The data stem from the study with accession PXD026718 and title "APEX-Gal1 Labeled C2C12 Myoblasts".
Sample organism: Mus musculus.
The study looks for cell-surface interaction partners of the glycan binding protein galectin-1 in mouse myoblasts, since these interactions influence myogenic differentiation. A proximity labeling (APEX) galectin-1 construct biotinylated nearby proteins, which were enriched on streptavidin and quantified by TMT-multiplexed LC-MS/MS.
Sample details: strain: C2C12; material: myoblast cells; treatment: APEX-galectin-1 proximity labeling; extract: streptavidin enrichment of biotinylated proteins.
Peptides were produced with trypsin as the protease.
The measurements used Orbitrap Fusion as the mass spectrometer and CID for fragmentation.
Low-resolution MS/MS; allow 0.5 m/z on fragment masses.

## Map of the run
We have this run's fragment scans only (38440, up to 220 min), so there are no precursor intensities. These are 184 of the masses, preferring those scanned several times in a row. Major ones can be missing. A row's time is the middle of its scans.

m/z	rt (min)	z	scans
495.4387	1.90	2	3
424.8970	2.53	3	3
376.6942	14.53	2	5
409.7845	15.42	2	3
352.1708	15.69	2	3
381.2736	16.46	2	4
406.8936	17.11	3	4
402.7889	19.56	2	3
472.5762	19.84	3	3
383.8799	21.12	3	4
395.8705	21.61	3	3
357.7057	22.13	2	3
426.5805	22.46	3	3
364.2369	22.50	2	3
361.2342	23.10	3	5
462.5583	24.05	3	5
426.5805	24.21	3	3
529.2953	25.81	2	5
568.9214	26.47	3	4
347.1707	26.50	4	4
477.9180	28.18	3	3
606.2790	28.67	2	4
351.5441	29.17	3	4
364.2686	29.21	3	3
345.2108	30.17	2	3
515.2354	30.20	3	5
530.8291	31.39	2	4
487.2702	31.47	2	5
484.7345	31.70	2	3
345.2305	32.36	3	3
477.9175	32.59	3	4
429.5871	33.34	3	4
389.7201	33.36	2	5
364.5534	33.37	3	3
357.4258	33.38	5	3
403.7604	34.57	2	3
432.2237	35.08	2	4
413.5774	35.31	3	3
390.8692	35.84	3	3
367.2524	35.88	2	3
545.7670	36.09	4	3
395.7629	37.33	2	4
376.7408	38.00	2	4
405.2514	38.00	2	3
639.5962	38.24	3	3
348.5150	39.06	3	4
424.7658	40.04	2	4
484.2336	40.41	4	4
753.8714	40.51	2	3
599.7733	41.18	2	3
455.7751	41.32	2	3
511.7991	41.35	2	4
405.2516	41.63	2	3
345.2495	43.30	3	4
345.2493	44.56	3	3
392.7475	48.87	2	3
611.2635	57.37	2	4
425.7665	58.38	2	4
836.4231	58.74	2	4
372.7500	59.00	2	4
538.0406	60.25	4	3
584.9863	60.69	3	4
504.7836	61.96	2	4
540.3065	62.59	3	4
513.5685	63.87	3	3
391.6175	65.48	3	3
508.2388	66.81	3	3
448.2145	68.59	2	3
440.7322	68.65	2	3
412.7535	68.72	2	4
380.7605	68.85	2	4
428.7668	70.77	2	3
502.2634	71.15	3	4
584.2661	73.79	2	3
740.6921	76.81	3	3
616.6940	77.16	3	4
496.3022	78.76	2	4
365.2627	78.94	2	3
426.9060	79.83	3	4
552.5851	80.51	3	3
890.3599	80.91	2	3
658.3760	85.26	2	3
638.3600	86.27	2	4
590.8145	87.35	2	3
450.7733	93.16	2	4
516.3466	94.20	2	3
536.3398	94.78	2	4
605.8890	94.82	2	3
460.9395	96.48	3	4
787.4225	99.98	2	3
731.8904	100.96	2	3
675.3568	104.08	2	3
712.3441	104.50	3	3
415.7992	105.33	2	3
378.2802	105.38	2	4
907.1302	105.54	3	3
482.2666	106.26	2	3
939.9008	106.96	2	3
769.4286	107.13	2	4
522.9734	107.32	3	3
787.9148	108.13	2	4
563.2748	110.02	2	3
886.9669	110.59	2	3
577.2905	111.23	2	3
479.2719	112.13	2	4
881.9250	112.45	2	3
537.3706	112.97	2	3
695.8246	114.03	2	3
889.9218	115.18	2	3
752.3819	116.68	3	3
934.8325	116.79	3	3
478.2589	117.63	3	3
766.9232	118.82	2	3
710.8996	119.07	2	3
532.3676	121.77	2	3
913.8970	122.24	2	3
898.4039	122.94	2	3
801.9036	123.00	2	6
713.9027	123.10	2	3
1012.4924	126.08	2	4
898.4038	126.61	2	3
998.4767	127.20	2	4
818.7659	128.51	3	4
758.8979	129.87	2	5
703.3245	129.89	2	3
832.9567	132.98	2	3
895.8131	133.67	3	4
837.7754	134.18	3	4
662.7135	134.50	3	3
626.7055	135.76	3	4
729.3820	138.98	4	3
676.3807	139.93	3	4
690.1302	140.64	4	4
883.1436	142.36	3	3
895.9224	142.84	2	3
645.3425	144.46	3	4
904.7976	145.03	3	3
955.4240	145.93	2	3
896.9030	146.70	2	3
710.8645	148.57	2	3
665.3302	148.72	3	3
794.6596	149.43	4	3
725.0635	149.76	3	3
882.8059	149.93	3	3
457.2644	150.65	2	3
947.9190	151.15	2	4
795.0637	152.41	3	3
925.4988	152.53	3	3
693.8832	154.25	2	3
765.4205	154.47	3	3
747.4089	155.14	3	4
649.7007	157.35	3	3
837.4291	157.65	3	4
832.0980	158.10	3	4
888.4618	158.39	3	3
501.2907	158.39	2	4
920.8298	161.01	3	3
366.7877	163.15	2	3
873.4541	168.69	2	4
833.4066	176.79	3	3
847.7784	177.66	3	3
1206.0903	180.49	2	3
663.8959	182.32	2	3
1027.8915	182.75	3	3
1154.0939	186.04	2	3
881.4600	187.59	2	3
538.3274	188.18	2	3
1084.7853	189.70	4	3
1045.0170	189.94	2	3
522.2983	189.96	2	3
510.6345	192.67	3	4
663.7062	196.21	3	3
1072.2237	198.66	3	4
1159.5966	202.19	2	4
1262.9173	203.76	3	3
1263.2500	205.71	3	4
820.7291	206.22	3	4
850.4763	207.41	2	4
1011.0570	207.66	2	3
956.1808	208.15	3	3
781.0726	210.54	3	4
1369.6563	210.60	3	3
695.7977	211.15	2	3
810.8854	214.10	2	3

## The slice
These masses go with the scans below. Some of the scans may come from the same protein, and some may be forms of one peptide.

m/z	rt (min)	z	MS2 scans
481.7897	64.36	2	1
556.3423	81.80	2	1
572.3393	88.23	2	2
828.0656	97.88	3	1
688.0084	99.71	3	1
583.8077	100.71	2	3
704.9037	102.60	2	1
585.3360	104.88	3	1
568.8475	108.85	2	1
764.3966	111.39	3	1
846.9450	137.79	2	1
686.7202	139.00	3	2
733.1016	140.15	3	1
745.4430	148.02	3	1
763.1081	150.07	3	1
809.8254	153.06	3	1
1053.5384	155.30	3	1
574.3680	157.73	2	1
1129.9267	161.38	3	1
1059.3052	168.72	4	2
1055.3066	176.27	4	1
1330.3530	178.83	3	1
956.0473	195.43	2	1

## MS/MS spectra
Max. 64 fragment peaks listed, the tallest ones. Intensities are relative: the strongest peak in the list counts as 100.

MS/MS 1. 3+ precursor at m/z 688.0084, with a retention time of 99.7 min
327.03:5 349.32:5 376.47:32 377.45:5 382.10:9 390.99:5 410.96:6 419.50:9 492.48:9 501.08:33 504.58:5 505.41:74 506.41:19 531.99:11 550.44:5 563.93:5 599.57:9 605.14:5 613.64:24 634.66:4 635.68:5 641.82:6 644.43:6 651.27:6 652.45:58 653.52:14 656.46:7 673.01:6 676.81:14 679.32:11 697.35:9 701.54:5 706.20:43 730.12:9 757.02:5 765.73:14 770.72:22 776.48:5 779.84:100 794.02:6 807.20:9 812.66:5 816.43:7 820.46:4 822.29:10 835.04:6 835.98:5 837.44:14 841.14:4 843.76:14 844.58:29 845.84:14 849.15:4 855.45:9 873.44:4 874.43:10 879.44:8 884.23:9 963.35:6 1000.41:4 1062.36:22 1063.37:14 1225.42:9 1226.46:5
Matched peaks: 376.47: y1+ +K[TMT6plex] | 505.41: y2+ +E | 652.45: y3+ +F | 390.99: y4++ +Q | 837.44: y5+ +G | 419.50: y5++ | 1000.41: y6+ +Y | 550.44: y7++ +V | 963.35: b8+ | 1062.36: b9+ +V | 531.99: b9++ | 1225.42: b10+ +Y | 613.64: b10++ | 641.82: b11++ +G | 706.20: b12++ +Q | 779.84: b13++ +F | 843.76: b14++ +E | 820.46: y5-NH3+ | 501.08: b4+ or y6++ | 377.45: y1+ 13C | 506.41: y2+ 13C | 653.52: y3+ 13C | 1063.37: b9+ 13C | 1226.46: b10+ 13C
Best match: VTYHSPDYVYGQFEK[TMT6plex]
Certainty: 99%
Competing matches: nothing close
Protein: a variant or close relative of MLV-related proviral Env polyprotein (P10404)

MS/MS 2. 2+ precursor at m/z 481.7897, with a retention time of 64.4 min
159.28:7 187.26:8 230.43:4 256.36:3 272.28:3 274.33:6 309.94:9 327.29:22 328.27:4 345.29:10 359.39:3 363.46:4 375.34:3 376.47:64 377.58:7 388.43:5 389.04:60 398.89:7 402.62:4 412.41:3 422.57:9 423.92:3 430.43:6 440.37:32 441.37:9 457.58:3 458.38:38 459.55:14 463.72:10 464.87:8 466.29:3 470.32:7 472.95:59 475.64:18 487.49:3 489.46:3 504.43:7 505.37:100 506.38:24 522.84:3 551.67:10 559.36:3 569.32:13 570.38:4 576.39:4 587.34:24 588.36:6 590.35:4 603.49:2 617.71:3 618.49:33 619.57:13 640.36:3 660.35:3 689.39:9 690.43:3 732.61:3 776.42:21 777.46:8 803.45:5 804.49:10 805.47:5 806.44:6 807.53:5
Matched peaks: 376.47: y1+ +K[TMT6plex] | 505.37: y2+ +E | 618.49: y3+ +L | 689.39: y4+ +A | 776.42: y5+ +S | 389.04: y5++ | 187.26: b2+ +SV | 274.33: b3+ +S | 345.29: b4+ +A | 458.38: b5+ +L | 587.34: b6+ +E | 359.39: y1-NH3+ | 327.29: b4-H2O+ | 440.37: b5-H2O+ | 569.32: b6-H2O+ | 159.28: a2+ | 559.36: a6+ | 472.95: p-H2O++ | 377.58: y1+ 13C | 441.37: b5-H2O+ 13C | 459.55: b5+ 13C | 506.38: y2+ 13C | 570.38: b6-H2O+ 13C | 588.36: b6+ 13C | 619.57: y3+ 13C | 690.43: y4+ 13C | 777.46: y5+ 13C
Best match: SVSALEK[TMT6plex]
Certainty: 98%
Competing matches: nothing close
Protein: MLV-related proviral Env polyprotein (P10404)

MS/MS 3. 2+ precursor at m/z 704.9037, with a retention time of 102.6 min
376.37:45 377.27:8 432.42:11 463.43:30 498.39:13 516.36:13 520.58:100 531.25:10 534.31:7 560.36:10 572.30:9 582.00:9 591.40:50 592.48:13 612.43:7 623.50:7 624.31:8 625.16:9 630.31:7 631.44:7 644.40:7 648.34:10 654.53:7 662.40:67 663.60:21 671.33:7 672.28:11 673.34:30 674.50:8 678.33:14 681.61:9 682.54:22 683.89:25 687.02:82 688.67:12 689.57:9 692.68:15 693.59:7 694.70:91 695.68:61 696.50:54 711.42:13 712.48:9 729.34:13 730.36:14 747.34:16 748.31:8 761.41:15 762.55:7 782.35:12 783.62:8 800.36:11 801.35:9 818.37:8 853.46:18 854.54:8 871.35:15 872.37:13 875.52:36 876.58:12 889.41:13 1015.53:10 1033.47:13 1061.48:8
Matched peaks: 376.37: y1+ +K[TMT6plex] | 463.43: y2+ +S | 520.58: y3+ +G | 591.40: y4+ +A | 662.40: y5+ +A | 761.41: y6+ +V | 875.52: y7+ +N | 1061.48: y9+ +SV | 534.31: b5+ | 648.34: b6+ +N | 747.34: b7+ +V | 818.37: b8+ +A | 889.41: b9+ +A | 1033.47: b11+ +GS | 644.40: y5-H2O+ | 516.36: b5-H2O+ | 630.31: b6-H2O+ | 729.34: b7-H2O+ | 730.36: b7-NH3+ | 800.36: b8-H2O+ | 1015.53: b11-H2O+ | 377.27: y1+ 13C | 592.48: y4+ 13C | 748.31: b7+ 13C | 762.55: y6+ 13C | 876.58: y7+ 13C
Best match: FTVSVNVAAGSK[TMT6plex]
Certainty: 99%
Competing matches: nothing close
Protein: Inter-alpha-trypsin inhibitor heavy chain H3 (Itih3, Q61704)

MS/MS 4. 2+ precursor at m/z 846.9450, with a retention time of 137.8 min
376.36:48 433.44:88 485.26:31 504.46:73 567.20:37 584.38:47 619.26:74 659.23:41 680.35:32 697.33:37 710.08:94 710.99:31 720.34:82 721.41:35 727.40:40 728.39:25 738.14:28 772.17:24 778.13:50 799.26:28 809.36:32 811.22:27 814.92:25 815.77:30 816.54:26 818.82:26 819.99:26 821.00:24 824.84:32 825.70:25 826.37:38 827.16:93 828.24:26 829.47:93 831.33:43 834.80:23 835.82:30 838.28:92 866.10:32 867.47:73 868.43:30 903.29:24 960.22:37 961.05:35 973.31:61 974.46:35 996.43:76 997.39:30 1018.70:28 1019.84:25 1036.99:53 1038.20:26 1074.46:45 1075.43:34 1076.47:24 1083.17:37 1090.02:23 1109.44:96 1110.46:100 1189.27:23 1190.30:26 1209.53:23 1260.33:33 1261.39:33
Matched peaks: 376.36: y1+ +K[TMT6plex] | 433.44: y2+ +G | 504.46: y3+ +A | 619.26: y4+ +D | 720.34: y5+ +T | 867.47: y6+ +F | 996.43: y7+ +E | 1109.44: y8+ +L | 710.08: y11++ +PLV | 485.26: b4+ | 584.38: b5+ +V | 697.33: b6+ +L | 826.37: b7+ +E | 973.31: b8+ +F | 1074.46: b9+ +T | 1189.27: b10+ +D | 567.20: b5-NH3+ | 838.28: p-H2O++ | 721.41: y5+ 13C | 868.43: y6+ 13C | 974.46: b8+ 13C | 997.39: y7+ 13C | 1075.43: b9+ 13C
Best match: C[Carbamidomethyl]NPLVLEFTDAGK[TMT6plex]
Certainty: 99%
Competing matches: nothing close
Protein: MLV-related proviral Env polyprotein (P10404)

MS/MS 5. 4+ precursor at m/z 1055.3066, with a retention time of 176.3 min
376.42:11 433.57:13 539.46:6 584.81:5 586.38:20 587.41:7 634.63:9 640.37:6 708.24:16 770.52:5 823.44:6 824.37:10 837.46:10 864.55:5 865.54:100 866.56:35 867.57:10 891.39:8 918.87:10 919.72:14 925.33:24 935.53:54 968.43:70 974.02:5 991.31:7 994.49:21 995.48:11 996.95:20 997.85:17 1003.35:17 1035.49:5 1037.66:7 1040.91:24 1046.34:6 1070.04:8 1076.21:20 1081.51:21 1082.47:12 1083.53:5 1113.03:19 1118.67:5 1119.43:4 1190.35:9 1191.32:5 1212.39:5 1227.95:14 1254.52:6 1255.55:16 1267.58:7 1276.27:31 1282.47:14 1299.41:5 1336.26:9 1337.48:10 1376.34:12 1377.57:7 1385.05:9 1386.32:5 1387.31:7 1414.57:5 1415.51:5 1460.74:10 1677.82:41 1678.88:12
Matched peaks: 376.42: y1+ +K[TMT6plex] | 539.46: y2+ +Y | 640.37: y3+ +T | 865.54: y5+ +PQ | 433.57: y5++ | 994.49: y6+ +E | 1081.51: y7+ +S | 586.38: b3+ +[TMT6plex]-DQI | 770.52: b5+ +PS | 1037.66: b8+ +PGL | 1267.58: b10+ +MV | 634.63: b10++ | 1414.57: b11+ +F | 1190.35: b18++ | 1336.26: b20++ +EY | 1460.74: b22++ +TF | 1677.82: b26++ | 1282.47: y9-NH3+ | 935.53: y20+++ or b13++ | 587.41: b3+ 13C | 866.56: y5+ 13C | 995.48: y6+ 13C | 1082.47: y7+ 13C | 1415.51: b11+ 13C
Best match: [TMT6plex]-DQIPSPGLMVFPK[TMT6plex]PQTALEYTFSMSEPQTYK[TMT6plex]
Certainty: 99%
Competing matches: nothing close
Protein: Sodium/potassium-transporting ATPase subunit beta-3 (Atp1b3, P97370)

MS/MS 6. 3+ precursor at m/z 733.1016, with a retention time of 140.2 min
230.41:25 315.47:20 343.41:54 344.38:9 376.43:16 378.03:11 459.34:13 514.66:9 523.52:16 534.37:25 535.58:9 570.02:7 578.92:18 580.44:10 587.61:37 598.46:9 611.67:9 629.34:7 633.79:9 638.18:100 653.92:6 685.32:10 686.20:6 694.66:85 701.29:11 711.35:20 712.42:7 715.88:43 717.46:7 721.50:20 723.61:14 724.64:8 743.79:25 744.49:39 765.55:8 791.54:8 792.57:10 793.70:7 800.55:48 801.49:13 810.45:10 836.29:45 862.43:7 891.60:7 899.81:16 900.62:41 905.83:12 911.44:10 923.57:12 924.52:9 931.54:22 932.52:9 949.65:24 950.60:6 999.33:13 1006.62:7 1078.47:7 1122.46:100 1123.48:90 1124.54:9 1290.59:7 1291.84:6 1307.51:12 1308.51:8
Matched peaks: 376.43: y1+ +K[TMT6plex] | 378.03: y4++ +HQL | 459.34: y5++ +Y | 523.52: y6++ +Q | 587.61: y7++ +Q | 638.18: y8++ +T | 694.66: y9++ +L | 743.79: y10++ +V | 800.55: y11++ +L | 534.37: y11+++ | 836.29: y12++ +A | 949.65: y14++ +VQ | 999.33: y15++ +V | 598.46: b6+ | 711.35: b7+ +L | 810.45: b8+ +V | 923.57: b9+ +L | 911.44: b16++ | 580.44: b6-H2O+ | 1006.62: b10-H2O+ | 712.42: b7+ 13C | 924.52: b9+ 13C
Best match: ISVVQALVLTQQYHQLK[TMT6plex]
Certainty: 99%
Competing matches: nothing close
Protein: MLV-related proviral Env polyprotein (P10404)

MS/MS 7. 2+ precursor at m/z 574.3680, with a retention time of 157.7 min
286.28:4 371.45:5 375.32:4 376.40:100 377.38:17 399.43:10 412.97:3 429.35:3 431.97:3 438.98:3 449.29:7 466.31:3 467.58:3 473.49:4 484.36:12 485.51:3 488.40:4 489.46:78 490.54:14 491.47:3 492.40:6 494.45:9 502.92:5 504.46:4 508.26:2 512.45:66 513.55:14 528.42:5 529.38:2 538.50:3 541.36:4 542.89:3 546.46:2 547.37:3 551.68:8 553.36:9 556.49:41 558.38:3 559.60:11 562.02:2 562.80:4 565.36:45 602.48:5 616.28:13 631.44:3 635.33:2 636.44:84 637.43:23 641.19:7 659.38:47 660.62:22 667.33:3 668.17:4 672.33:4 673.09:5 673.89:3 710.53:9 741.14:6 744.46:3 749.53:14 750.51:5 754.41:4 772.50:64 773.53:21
Matched peaks: 376.40: y1+ +K[TMT6plex] | 489.46: y2+ +L | 636.44: y3+ +F | 749.53: y4+ +L | 286.28: b3+ +GLD | 399.43: b4+ +L | 512.45: b5+ +L | 659.38: b6+ +F | 772.50: b7+ +L | 494.45: b5-H2O+ | 754.41: b7-H2O+ | 484.36: a5+ | 565.36: p-H2O++ | 377.38: y1+ 13C | 490.54: y2+ 13C | 513.55: b5+ 13C | 637.43: y3+ 13C | 750.51: y4+ 13C | 773.53: b7+ 13C
Best match: GLDLLFLK[TMT6plex]
Certainty: 95%
Competing matches: nothing close
Protein: MLV-related proviral Env polyprotein (P10404) (or a close relative)

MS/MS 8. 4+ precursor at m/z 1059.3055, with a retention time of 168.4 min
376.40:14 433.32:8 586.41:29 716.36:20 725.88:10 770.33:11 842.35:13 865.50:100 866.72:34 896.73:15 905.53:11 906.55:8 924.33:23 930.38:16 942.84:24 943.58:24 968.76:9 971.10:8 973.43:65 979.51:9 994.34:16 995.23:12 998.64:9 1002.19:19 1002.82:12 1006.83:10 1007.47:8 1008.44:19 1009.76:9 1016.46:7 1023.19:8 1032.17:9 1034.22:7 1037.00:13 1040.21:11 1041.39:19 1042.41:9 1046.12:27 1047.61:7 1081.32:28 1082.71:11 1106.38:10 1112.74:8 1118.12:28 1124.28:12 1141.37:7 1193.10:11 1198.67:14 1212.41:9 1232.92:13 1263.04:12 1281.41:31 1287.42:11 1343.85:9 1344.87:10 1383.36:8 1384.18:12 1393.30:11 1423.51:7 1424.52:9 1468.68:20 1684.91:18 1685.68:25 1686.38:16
Against scan 5, the neutral mass is about 16.00 Da heavier. The peaks in common include scan 5's b3+, b5+, y1+, y5+, y5++, y6+ and y7+. Moved by the same mass, divided by the ion's charge: scan 5's b18++ to 1198.67, b22++ to 1468.68, b26++ to 1685.68.
Matched peaks: 376.40: y1+ +K[TMT6plex] | 865.50: y5+ | 433.32: y5++ | 994.34: y6+ +E | 1081.32: y7+ +S | 1212.41: y8+ +M | 586.41: b3+ +[TMT6plex]-DQI | 770.33: b5+ +PS | 924.33: b7+ +PG | 1106.38: b16++ | 1141.37: b17++ +A | 1198.67: b18++ +L | 1263.04: b19++ +E | 1468.68: b22++ +YTF | 1685.68: b26++ | 995.23: y6+ 13C
Best match: [TMT6plex]-DQIPSPGLM[Oxidation]VFPK[TMT6plex]PQTALEYTFSMSEPQTYK[TMT6plex]
Certainty: 95%
Competing matches: nothing close
Protein: Sodium/potassium-transporting ATPase subunit beta-3 (Atp1b3, P97370)

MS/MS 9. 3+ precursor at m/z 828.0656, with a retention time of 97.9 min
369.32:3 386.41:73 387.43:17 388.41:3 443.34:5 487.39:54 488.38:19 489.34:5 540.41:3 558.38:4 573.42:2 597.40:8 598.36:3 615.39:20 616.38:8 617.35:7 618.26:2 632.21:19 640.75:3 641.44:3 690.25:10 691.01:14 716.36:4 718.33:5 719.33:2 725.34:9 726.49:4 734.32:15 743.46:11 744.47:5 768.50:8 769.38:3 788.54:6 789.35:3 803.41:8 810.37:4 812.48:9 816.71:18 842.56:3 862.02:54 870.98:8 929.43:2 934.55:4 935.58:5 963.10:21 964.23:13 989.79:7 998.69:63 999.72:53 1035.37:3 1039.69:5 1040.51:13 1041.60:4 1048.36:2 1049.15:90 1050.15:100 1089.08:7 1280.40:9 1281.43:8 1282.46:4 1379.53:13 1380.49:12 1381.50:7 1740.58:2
Matched peaks: 386.41: y4+ | 487.39: y5+ +T | 558.38: y6+ +A | 615.39: y7+ +G | 743.46: y8+ +Q | 842.56: y9+ +V | 929.43: y10+ +S | 1280.40: b10+ | 1379.53: b11+ +V | 690.25: b11++ | 734.32: b12++ +S | 934.55: b16++ | 963.10: b17++ +G | 998.69: b18++ +A | 1049.15: b19++ +T | 369.32: y4-NH3+ | 540.41: y6-H2O+ | 597.40: y7-H2O+ | 768.50: b13-H2O++ | 725.34: y8-H2O+ or b12-H2O++ | 387.43: y4+ 13C | 488.38: y5+ 13C | 616.38: y7+ 13C | 744.47: y8+ 13C | 1281.43: b10+ 13C | 1380.49: b11+ 13C
Best match: [TMT6plex]-GQGPC[Carbamidomethyl]YDSSVVSSSVQGATPGGR
Certainty: 90%
Competing matches: nothing close
Protein: a variant or close relative of MLV-related proviral Env polyprotein (P10404)

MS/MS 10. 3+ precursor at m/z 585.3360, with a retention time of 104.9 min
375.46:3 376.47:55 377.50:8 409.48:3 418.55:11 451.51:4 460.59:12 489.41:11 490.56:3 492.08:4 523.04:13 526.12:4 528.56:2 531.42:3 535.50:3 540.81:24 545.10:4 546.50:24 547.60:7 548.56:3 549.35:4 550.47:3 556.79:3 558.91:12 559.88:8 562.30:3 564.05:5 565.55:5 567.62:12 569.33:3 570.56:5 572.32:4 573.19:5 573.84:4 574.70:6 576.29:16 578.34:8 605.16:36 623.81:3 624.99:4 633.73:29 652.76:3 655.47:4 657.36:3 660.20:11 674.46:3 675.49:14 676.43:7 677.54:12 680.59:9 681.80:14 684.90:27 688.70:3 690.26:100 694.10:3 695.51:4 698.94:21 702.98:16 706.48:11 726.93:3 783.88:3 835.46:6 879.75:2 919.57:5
Matched peaks: 376.47: y1+ +K[TMT6plex] | 489.41: y2+ +L | 546.50: y3+ +G | 675.49: y4+ +E | 835.46: y5+ +C[Carbamidomethyl] | 418.55: y5++ | 698.94: y10++ | 570.56: b3+ +K[TMT6plex]VL | 919.57: b6+ +DSF | 460.59: b6++ | 605.16: b8++ +C[Carbamidomethyl]E | 633.73: b9++ +G | 690.26: b10++ +L | 377.50: y1+ 13C | 490.56: y2+ 13C | 547.60: y3+ 13C | 676.43: y4+ 13C
Best match: K[TMT6plex]VLDSFC[Carbamidomethyl]EGLK[TMT6plex]
Certainty: 75%
Competing matches: [TMT6plex]-KVLDSFC[Carbamidomethyl]EGLK[TMT6plex], probability 20%
Protein: Hemoglobin fetal subunit beta (P02081, Bos taurus) (or a close relative), a common contaminant

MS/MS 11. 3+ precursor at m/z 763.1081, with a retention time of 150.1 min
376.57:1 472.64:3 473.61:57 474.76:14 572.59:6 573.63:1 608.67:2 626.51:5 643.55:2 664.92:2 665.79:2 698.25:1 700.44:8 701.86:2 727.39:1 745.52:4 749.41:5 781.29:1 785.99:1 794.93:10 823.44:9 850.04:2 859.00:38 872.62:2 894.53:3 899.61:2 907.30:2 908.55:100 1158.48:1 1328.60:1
Matched peaks: 473.61: y2+ +PK[TMT6plex] | 572.59: y3+ +V | 643.55: y4+ +A | 700.44: y5+ +G | 872.62: b6+ | 608.67: b10++ | 664.92: b11++ +L | 794.93: b13++ +C[Carbamidomethyl]V | 823.44: b14++ +G | 474.76: y2+ 13C | 573.63: y3+ 13C
Best match: [TMT6plex]-LTLSEVTGQGLC[Carbamidomethyl]VGAVPK[TMT6plex]
Certainty: 90%
Competing matches: nothing close
Protein: MLV-related proviral Env polyprotein (P10404)

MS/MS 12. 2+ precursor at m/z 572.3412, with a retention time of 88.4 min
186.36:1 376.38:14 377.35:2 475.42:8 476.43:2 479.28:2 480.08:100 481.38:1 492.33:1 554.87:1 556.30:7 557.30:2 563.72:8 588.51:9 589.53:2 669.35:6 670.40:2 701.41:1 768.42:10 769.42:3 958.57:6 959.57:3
Matched peaks: 376.38: y1+ +K[TMT6plex] | 475.42: y2+ +V | 588.51: y3+ +L | 958.57: y6+ +PC[Carbamidomethyl]I | 480.08: y6++ | 556.30: b5+ | 669.35: b6+ +L | 768.42: b7+ +V | 563.72: p-H2O++ | 377.35: y1+ 13C | 476.43: y2+ 13C | 557.30: b5+ 13C | 589.53: y3+ 13C | 670.40: b6+ 13C | 769.42: b7+ 13C | 959.57: y6+ 13C
Best match: GQPC[Carbamidomethyl]ILVK[TMT6plex]
Certainty: 99%
Competing matches: nothing close
Protein: Sodium/potassium-transporting ATPase subunit beta-3 (Atp1b3, P97370)

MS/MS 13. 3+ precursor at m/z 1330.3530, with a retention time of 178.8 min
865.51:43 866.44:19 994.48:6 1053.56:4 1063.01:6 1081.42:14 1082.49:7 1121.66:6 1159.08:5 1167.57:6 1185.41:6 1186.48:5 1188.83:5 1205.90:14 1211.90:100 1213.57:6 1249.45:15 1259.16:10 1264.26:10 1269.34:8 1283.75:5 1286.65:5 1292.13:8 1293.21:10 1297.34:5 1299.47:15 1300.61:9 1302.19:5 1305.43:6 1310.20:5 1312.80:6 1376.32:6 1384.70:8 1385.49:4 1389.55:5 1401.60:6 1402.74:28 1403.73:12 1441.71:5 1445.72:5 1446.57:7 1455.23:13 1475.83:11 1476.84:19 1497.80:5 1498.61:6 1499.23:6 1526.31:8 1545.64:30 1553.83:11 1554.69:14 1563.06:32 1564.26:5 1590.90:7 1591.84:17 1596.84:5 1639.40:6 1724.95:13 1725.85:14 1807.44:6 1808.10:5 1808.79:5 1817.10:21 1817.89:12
Relative to scan 5, the neutral mass is about 229.16 Da lighter. The peaks in common include that scan's y5+, y6+ and y7+. Moved by the same mass, divided by the ion's charge: scan 5's b11+ to 1185.41, b26++ to 1563.06.
Matched peaks: 865.51: y5+ | 994.48: y6+ +E | 1081.42: y7+ +S | 1299.47: y9+ +SM | 1446.57: y10+ +F | 1063.01: y16++ | 1402.74: y20++ | 1724.95: y26++ | 1817.10: y28++ +PS | 1211.90: y28+++ | 1249.45: y29+++ +I | 1292.13: y30+++ +Q | 1185.41: b11+ | 1455.23: b24++ | 1563.06: b26++ +SE | 1807.44: b30++ | 1167.57: b11-H2O+ | 1553.83: b26-H2O++ | 866.44: y5+ 13C | 1082.49: y7+ 13C | 1186.48: b11+ 13C | 1300.61: y9+ 13C
Best match: DQIPSPGLMVFPK[TMT6plex]PQTALEYTFSMSEPQTYK[TMT6plex]
Certainty: 90%
Competing matches: nothing close
Protein: Sodium/potassium-transporting ATPase subunit beta-3 (Atp1b3, P97370)

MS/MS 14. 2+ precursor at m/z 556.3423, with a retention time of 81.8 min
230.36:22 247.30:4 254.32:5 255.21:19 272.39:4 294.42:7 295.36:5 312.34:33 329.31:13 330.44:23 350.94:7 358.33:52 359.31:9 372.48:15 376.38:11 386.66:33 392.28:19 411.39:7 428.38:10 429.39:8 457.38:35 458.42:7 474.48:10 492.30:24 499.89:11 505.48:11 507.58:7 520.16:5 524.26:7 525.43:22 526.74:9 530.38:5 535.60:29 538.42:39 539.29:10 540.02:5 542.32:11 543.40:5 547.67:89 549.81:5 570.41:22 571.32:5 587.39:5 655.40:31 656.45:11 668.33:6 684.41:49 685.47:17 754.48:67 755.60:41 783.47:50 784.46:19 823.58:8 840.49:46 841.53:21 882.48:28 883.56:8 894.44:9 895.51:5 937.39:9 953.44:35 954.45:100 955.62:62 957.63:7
Matched peaks: 329.31: y3+ +GPR | 428.38: y4+ +V | 542.32: y5+ +N | 655.40: y6+ +L | 754.48: y7+ +V | 358.33: b1+ +[TMT6plex]-Q | 457.38: b2+ +V | 570.41: b3+ +L | 684.41: b4+ +N | 783.47: b5+ +V | 840.49: b6+ +G | 255.21: y2-NH3+ | 524.26: y5-H2O+ | 823.58: b6-NH3+ | 547.67: p-H2O++ | 359.31: b1+ 13C | 458.42: b2+ 13C | 543.40: y5+ 13C | 571.32: b3+ 13C | 656.45: y6+ 13C | 685.47: b4+ 13C | 755.60: y7+ 13C | 784.46: b5+ 13C | 841.53: b6+ 13C
Best match: [TMT6plex]-QVLNVGPR
Certainty: 99%
Competing matches: nothing close
Protein: a variant or close relative of MLV-related proviral Env polyprotein (P10404)

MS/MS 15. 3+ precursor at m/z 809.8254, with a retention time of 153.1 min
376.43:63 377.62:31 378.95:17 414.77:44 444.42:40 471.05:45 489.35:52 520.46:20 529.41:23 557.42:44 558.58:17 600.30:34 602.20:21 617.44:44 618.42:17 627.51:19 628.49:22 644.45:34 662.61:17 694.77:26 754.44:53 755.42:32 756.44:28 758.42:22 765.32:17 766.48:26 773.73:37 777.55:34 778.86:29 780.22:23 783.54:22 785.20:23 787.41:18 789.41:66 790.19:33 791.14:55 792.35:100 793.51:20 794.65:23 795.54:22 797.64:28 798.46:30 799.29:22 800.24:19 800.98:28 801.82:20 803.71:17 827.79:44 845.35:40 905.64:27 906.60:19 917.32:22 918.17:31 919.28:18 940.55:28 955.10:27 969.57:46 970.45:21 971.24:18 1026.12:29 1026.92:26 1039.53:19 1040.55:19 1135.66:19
Matched peaks: 376.43: y1+ +K[TMT6plex] | 489.35: y2+ +L | 617.44: y3+ +Q | 754.44: y4+ +H | 694.77: y9++ | 529.41: b3+ +[TMT6plex]-ISV | 628.49: b4+ +V | 940.55: b7+ +QAL | 1039.53: b8+ +V | 520.46: b8++ | 627.51: b10++ +LT | 905.64: b14++ | 969.57: b15++ +Q | 1026.12: b16++ +L | 803.71: p-H2O+++ | 618.42: y3+ 13C | 755.42: y4+ 13C
Best match: [TMT6plex]-ISVVQALVLTQQYHQLK[TMT6plex] via the M+1 peak
Certainty: 99%
Competing matches: nothing close
Protein: MLV-related proviral Env polyprotein (P10404)

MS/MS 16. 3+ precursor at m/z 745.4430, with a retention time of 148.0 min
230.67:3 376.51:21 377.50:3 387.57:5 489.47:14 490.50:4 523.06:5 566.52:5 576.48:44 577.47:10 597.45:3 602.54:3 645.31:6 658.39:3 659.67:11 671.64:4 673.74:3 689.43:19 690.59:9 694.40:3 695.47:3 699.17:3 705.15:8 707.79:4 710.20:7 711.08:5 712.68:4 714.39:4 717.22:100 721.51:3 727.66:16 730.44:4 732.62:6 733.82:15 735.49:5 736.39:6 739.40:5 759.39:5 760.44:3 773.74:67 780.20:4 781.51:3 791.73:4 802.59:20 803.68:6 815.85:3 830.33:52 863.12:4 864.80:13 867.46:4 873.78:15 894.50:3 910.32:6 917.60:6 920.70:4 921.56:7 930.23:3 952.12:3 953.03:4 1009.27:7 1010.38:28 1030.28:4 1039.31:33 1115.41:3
Matched peaks: 376.51: y1+ +K[TMT6plex] | 489.47: y2+ +L | 576.48: y3+ +S | 689.43: y4+ +I | 802.59: y5+ +L | 917.60: y6+ +D | 910.32: y12++ | 566.52: b6++ | 659.67: b7++ +W | 717.22: b8++ +D | 830.33: b10++ +LI | 873.78: b11++ +S | 930.23: b12++ +L | 671.64: y4-H2O+ | 864.80: b11-H2O++ | 773.74: b9++ or b2+ | 377.50: y1+ 13C | 490.50: y2+ 13C | 577.47: y3+ 13C | 690.59: y4+ 13C | 803.68: y5+ 13C
Best match: [TMT6plex]-WK[TMT6plex]PSSSWDLISLK[TMT6plex]
Certainty: 99%
Competing matches: nothing close
Protein: MLV-related proviral Env polyprotein (P10404)

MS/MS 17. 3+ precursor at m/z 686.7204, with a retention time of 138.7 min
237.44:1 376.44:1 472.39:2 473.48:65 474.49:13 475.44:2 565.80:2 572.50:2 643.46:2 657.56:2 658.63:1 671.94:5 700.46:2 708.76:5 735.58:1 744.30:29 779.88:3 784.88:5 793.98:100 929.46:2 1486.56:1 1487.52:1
Relative to scan 11, the neutral mass is about 229.16 Da lighter. Recurring here: scan 11's y2+, y3+ and y5+.
Matched peaks: 473.48: y2+ +PK[TMT6plex] | 572.50: y3+ +V | 700.46: y5+ +GA | 929.46: b9+ | 744.30: b7+ or b15++ | 474.49: y2+ 13C
Best match: LTLSEVTGQGLC[Carbamidomethyl]VGAVPK[TMT6plex]
Certainty: 90%
Competing matches: nothing close
Protein: MLV-related proviral Env polyprotein (P10404)

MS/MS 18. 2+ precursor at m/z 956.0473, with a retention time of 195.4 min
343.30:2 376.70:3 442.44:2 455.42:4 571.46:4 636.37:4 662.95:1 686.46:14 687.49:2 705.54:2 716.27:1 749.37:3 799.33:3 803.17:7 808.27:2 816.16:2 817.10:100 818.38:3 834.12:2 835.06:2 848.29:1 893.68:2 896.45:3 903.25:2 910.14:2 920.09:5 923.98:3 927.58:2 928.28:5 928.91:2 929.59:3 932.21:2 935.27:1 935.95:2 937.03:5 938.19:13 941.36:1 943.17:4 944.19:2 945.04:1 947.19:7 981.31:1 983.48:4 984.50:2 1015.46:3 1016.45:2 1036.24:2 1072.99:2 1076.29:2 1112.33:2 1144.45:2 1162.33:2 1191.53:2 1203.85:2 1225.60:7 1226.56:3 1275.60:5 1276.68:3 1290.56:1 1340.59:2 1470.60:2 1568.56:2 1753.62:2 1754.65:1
Matched peaks: 636.37: y3+ +K[TMT6plex]PY | 749.37: y4+ +L | 896.45: y5+ +F | 983.48: y6+ +S | 1225.60: y8+ +LE | 1340.59: y9+ +D | 343.30: b1+ +[TMT6plex]-L | 571.46: b3+ +VE | 686.46: b4+ +D | 799.33: b5+ +L | 928.28: b6+ +E | 1015.46: b7+ +S | 1275.60: b9+ +FL | 817.10: b10++ +K[TMT6plex] | 947.19: p-H2O++ | 687.49: b4+ 13C | 984.50: y6+ 13C | 1016.45: b7+ 13C | 1226.56: y8+ 13C | 1276.68: b9+ 13C
Best match: [TMT6plex]-LVEDLESFLK[TMT6plex]PY
Certainty: 99%
Competing matches: nothing close
Protein: Sodium/potassium-transporting ATPase subunit beta-3 (Atp1b3, P97370)

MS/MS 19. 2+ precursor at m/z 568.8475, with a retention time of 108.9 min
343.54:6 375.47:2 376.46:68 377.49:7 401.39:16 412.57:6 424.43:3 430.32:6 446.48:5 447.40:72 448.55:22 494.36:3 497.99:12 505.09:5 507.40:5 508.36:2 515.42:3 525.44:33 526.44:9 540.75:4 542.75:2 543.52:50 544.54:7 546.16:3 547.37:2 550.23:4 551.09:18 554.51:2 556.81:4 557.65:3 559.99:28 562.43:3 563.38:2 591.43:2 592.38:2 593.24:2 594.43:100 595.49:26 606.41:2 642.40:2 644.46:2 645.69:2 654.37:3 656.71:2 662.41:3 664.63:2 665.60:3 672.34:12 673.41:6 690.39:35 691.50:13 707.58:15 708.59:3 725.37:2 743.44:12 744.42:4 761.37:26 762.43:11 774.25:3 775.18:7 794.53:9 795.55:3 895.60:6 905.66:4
Matched peaks: 376.46: y1+ +K[TMT6plex] | 447.40: y2+ +A | 594.43: y3+ +F | 707.58: y4+ +L | 794.53: y5+ +S | 895.60: y6+ +T | 497.99: y7++ +V | 543.52: b6+ | 690.39: b7+ +F | 761.37: b8+ +A | 525.44: b6-H2O+ | 672.34: b7-H2O+ | 743.44: b8-H2O+ | 559.99: p-H2O++ | 377.49: y1+ 13C | 526.44: b6-H2O+ 13C | 544.54: b6+ 13C | 595.49: y3+ 13C | 673.41: b7-H2O+ 13C | 691.50: b7+ 13C | 708.59: y4+ 13C | 744.42: b8-H2O+ 13C | 762.43: b8+ 13C | 795.55: y5+ 13C
Best match: AAVTSLFAK[TMT6plex]
Certainty: 99%
Competing matches: nothing close
Protein: Hemoglobin fetal subunit beta (P02081, Bos taurus) (or a close relative), a common contaminant

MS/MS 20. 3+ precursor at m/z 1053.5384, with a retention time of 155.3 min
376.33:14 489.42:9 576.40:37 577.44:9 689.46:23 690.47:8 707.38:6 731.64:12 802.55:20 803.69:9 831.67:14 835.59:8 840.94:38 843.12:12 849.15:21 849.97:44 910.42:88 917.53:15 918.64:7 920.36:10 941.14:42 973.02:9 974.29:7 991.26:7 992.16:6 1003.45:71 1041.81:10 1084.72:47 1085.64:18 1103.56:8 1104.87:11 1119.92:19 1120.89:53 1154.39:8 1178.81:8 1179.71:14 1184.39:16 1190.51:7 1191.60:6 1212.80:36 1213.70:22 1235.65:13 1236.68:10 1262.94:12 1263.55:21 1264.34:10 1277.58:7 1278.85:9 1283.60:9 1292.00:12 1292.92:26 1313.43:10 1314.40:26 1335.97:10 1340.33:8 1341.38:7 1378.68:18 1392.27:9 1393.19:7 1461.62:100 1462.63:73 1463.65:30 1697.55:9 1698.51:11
Compared with scan 16, this peptide measures about 924.29 Da heavier. Recurring here: scan 16's y1+, y2+, y3+, y4+, y5+, y6+ and y12++. Moved by the same mass, divided by the ion's charge: scan 16's b10++ to 1292.00 (b20++ here), b11++ to 1335.97 (b21++ here), b12++ to 1392.27 (b22++ here).
Matched peaks: 376.33: y1+ +K[TMT6plex] | 489.42: y2+ +L | 576.40: y3+ +S | 689.46: y4+ +I | 802.55: y5+ +L | 917.53: y6+ +D | 1103.56: y7+ +W | 1190.51: y8+ +S | 1277.58: y9+ +S | 1461.62: y11+ +PS | 731.64: y11++ | 910.42: y12++ +K[TMT6plex] | 1003.45: y13++ +W | 1084.72: y14++ +Y | 1184.39: y16++ +QA | 1212.80: y17++ +G | 1263.55: y18++ +T | 1378.68: y20++ +ET | 920.36: b8+ | 991.26: b9+ +A | 1154.39: b10+ +Y | 1340.33: b11+ +W | 941.14: b14++ +K[TMT6plex]PS | 1235.65: b19++ | 1292.00: b20++ +I | 1335.97: b21++ +S | 1392.27: b22++ +L | 974.29: b9-NH3+ | 707.38: a6+ | 1283.60: b20-NH3++ or b20-H2O++ | 577.44: y3+ 13C | 690.47: y4+ 13C | 803.69: y5+ 13C | 918.64: y6+ 13C | 1191.60: y8+ 13C | 1341.38: b11+ 13C | 1462.63: y11+ 13C
Best match: WGC[Carbamidomethyl]ETTGQAYWK[TMT6plex]PSSSWDLISLK[TMT6plex]
Certainty: 99%
Competing matches: nothing close
Protein: MLV-related proviral Env polyprotein (P10404)

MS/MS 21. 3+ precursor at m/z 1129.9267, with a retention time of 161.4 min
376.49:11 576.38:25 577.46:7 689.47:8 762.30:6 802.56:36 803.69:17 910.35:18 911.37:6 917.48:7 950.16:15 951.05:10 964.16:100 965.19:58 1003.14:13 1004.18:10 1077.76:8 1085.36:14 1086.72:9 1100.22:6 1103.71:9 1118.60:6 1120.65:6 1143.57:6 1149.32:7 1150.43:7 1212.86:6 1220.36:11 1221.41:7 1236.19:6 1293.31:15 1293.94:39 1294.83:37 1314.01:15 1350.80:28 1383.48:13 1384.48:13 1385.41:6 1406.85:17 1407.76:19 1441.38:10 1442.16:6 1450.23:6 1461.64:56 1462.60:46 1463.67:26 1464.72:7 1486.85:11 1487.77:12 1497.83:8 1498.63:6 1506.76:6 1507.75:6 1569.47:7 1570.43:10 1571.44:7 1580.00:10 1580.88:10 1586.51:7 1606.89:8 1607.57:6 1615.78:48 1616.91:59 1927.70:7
Compared with scan 20, this peptide measures about 229.16 Da heavier. Shared peaks include that scan's y4+, y5+, y6+, y7+, y11+, y12++, y13++ and y17++. Moved by the same mass, divided by the ion's charge: scan 20's b8+ to 1149.32, b9+ to 1220.36, b10+ to 1383.48, b11+ to 1569.47, b20++ to 1406.85.
Matched peaks: 376.49: y1+ +K[TMT6plex] | 576.38: y3+ +SL | 689.47: y4+ +I | 802.56: y5+ +L | 917.48: y6+ +D | 1103.71: y7+ +W | 1461.64: y11+ | 910.35: y12++ +K[TMT6plex] | 1003.14: y13++ +W | 1212.86: y17++ | 1314.01: y19++ +TT | 1486.85: y22++ +GC[Carbamidomethyl]E | 762.30: b4+ | 1149.32: b8+ | 1220.36: b9+ +A | 1383.48: b10+ +Y | 1569.47: b11+ +W | 964.16: b12++ +K[TMT6plex] | 1236.19: b17++ | 1293.94: b18++ +D | 1406.85: b20++ +LI | 1450.23: b21++ +S | 1506.76: b22++ +L | 1441.38: b21-H2O++ | 1497.83: b22-H2O++ | 577.46: y3+ 13C | 803.69: y5+ 13C | 1221.41: b9+ 13C | 1384.48: b10+ 13C | 1462.60: y11+ 13C
Best match: [TMT6plex]-WGC[Carbamidomethyl]ETTGQAYWK[TMT6plex]PSSSWDLISLK[TMT6plex]
Certainty: 99%
Competing matches: nothing close
Protein: MLV-related proviral Env polyprotein (P10404)

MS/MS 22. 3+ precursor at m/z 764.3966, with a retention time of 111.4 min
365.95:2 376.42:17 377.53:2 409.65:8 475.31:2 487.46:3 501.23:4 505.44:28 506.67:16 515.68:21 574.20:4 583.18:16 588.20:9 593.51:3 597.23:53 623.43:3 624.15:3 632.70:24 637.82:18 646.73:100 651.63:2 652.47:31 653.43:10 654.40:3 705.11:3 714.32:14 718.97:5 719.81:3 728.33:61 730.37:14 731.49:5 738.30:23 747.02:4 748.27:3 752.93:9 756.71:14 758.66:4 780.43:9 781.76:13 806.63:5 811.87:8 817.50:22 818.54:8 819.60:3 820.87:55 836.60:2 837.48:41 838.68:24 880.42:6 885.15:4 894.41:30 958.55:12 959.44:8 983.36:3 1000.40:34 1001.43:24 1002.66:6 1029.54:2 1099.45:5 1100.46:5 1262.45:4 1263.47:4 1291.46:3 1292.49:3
Against scan 1, this peptide measures about 229.16 Da heavier. The peaks in common include scan 1's y1+, y2+, y3+, y5+ and y6+. Shifted by that mass, divided by the ion's charge: scan 1's b9++ to 646.73, b10++ to 728.33, b11++ to 756.71, b12++ to 820.87, b13++ to 894.41.
Matched peaks: 376.42: y1+ +K[TMT6plex] | 505.44: y2+ +E | 652.47: y3+ +F | 780.43: y4+ +Q | 837.48: y5+ +G | 1000.40: y6+ +Y | 738.30: y10++ | 781.76: y11++ +S | 593.51: b3+ +[TMT6plex]-VTY | 730.37: b4+ +H | 365.95: b4++ | 817.50: b5+ +S | 409.65: b5++ | 1029.54: b7+ +PD | 515.68: b7++ | 597.23: b8++ +Y | 646.73: b9++ +V | 728.33: b10++ +Y | 756.71: b11++ +G | 820.87: b12++ +Q | 894.41: b13++ +F | 958.55: b14++ +E | 377.53: y1+ 13C | 653.43: y3+ 13C | 731.49: b4+ 13C | 818.54: b5+ 13C | 838.68: y5+ 13C | 1001.43: y6+ 13C
Best match: [TMT6plex]-VTYHSPDYVYGQFEK[TMT6plex]
Certainty: 99%
Competing matches: nothing close
Protein: a variant or close relative of MLV-related proviral Env polyprotein (P10404)

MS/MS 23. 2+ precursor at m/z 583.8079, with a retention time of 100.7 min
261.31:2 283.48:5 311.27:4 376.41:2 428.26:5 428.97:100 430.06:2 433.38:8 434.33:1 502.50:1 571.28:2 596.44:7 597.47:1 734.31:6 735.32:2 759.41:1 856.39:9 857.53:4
Matched peaks: 376.41: y1+ +K[TMT6plex] | 433.38: y2+ +G | 596.44: y3+ +Y | 856.39: y5+ +PY | 428.97: y5++ | 311.27: b2+ +YF | 571.28: b4+ +PY | 734.31: b5+ +Y | 434.33: y2+ 13C | 597.47: y3+ 13C | 735.32: b5+ 13C | 857.53: y5+ 13C
Best match: YFPYYGK[TMT6plex]
Certainty: 99%
Competing matches: nothing close
Protein: Sodium/potassium-transporting ATPase subunit beta-3 (Atp1b3, P97370) (or a close relative)

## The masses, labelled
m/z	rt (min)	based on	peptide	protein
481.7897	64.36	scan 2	SVSALEK[TMT6plex]	MLV-related proviral Env polyprotein (P10404)
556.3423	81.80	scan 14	[TMT6plex]-QVLNVGPR	a variant or close relative of MLV-related proviral Env polyprotein (P10404)
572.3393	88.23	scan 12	GQPC[Carbamidomethyl]ILVK[TMT6plex]	Atp1b3
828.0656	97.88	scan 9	[TMT6plex]-GQGPC[Carbamidomethyl]YDSSVVSSSVQGATPGGR	a variant or close relative of MLV-related proviral Env polyprotein (P10404)
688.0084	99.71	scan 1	VTYHSPDYVYGQFEK[TMT6plex]	a variant or close relative of MLV-related proviral Env polyprotein (P10404)
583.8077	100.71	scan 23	YFPYYGK[TMT6plex]	Atp1b3 (or a close relative)
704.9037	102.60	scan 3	FTVSVNVAAGSK[TMT6plex]	Itih3
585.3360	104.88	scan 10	K[TMT6plex]VLDSFC[Carbamidomethyl]EGLK[TMT6plex] (site uncertain)	Hemoglobin fetal subunit beta (P02081) of Bos taurus (or a close relative), a contaminant
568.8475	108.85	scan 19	AAVTSLFAK[TMT6plex]	Hemoglobin fetal subunit beta (P02081) of Bos taurus (or a close relative), a contaminant
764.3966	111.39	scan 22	[TMT6plex]-VTYHSPDYVYGQFEK[TMT6plex]	a variant or close relative of MLV-related proviral Env polyprotein (P10404)
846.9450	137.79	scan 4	C[Carbamidomethyl]NPLVLEFTDAGK[TMT6plex]	MLV-related proviral Env polyprotein (P10404)
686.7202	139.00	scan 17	LTLSEVTGQGLC[Carbamidomethyl]VGAVPK[TMT6plex]	MLV-related proviral Env polyprotein (P10404)
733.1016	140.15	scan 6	ISVVQALVLTQQYHQLK[TMT6plex]	MLV-related proviral Env polyprotein (P10404)
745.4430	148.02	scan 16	[TMT6plex]-WK[TMT6plex]PSSSWDLISLK[TMT6plex]	MLV-related proviral Env polyprotein (P10404)
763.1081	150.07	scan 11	[TMT6plex]-LTLSEVTGQGLC[Carbamidomethyl]VGAVPK[TMT6plex]	MLV-related proviral Env polyprotein (P10404)
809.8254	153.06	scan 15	[TMT6plex]-ISVVQALVLTQQYHQLK[TMT6plex] via the M+1 peak	MLV-related proviral Env polyprotein (P10404)
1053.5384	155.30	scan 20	WGC[Carbamidomethyl]ETTGQAYWK[TMT6plex]PSSSWDLISLK[TMT6plex]	MLV-related proviral Env polyprotein (P10404)
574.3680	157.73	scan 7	GLDLLFLK[TMT6plex]	MLV-related proviral Env polyprotein (P10404) (or a close relative)
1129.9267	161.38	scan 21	[TMT6plex]-WGC[Carbamidomethyl]ETTGQAYWK[TMT6plex]PSSSWDLISLK[TMT6plex]	MLV-related proviral Env polyprotein (P10404)
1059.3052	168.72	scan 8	[TMT6plex]-DQIPSPGLM[Oxidation]VFPK[TMT6plex]PQTALEYTFSMSEPQTYK[TMT6plex]	Atp1b3
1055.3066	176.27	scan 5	[TMT6plex]-DQIPSPGLMVFPK[TMT6plex]PQTALEYTFSMSEPQTYK[TMT6plex]	Atp1b3
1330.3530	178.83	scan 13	DQIPSPGLMVFPK[TMT6plex]PQTALEYTFSMSEPQTYK[TMT6plex]	Atp1b3
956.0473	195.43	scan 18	[TMT6plex]-LVEDLESFLK[TMT6plex]PY	Atp1b3

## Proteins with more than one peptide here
- Scans 1, 2, 4, 6, 7, 9, 11, 14, 15, 16, 17, 20, 21 and 22: 10 peptides of MLV-related proviral Env polyprotein (P10404) or of its close relatives.
- Scans 5, 8, 12, 13, 18 and 23: 4 peptides of Sodium/potassium-transporting ATPase subunit beta-3 (Atp1b3, P97370). These scans cover residues 74-104, 106-117, 167-174 and 213-219 of its 278 residues. 1 of the peptides could also come from a close relative.
- Scans 10 and 19: 2 peptides of Hemoglobin fetal subunit beta (P02081, Bos taurus), a common contaminant. These scans cover residues 8-16 and 65-75 of its 145 residues.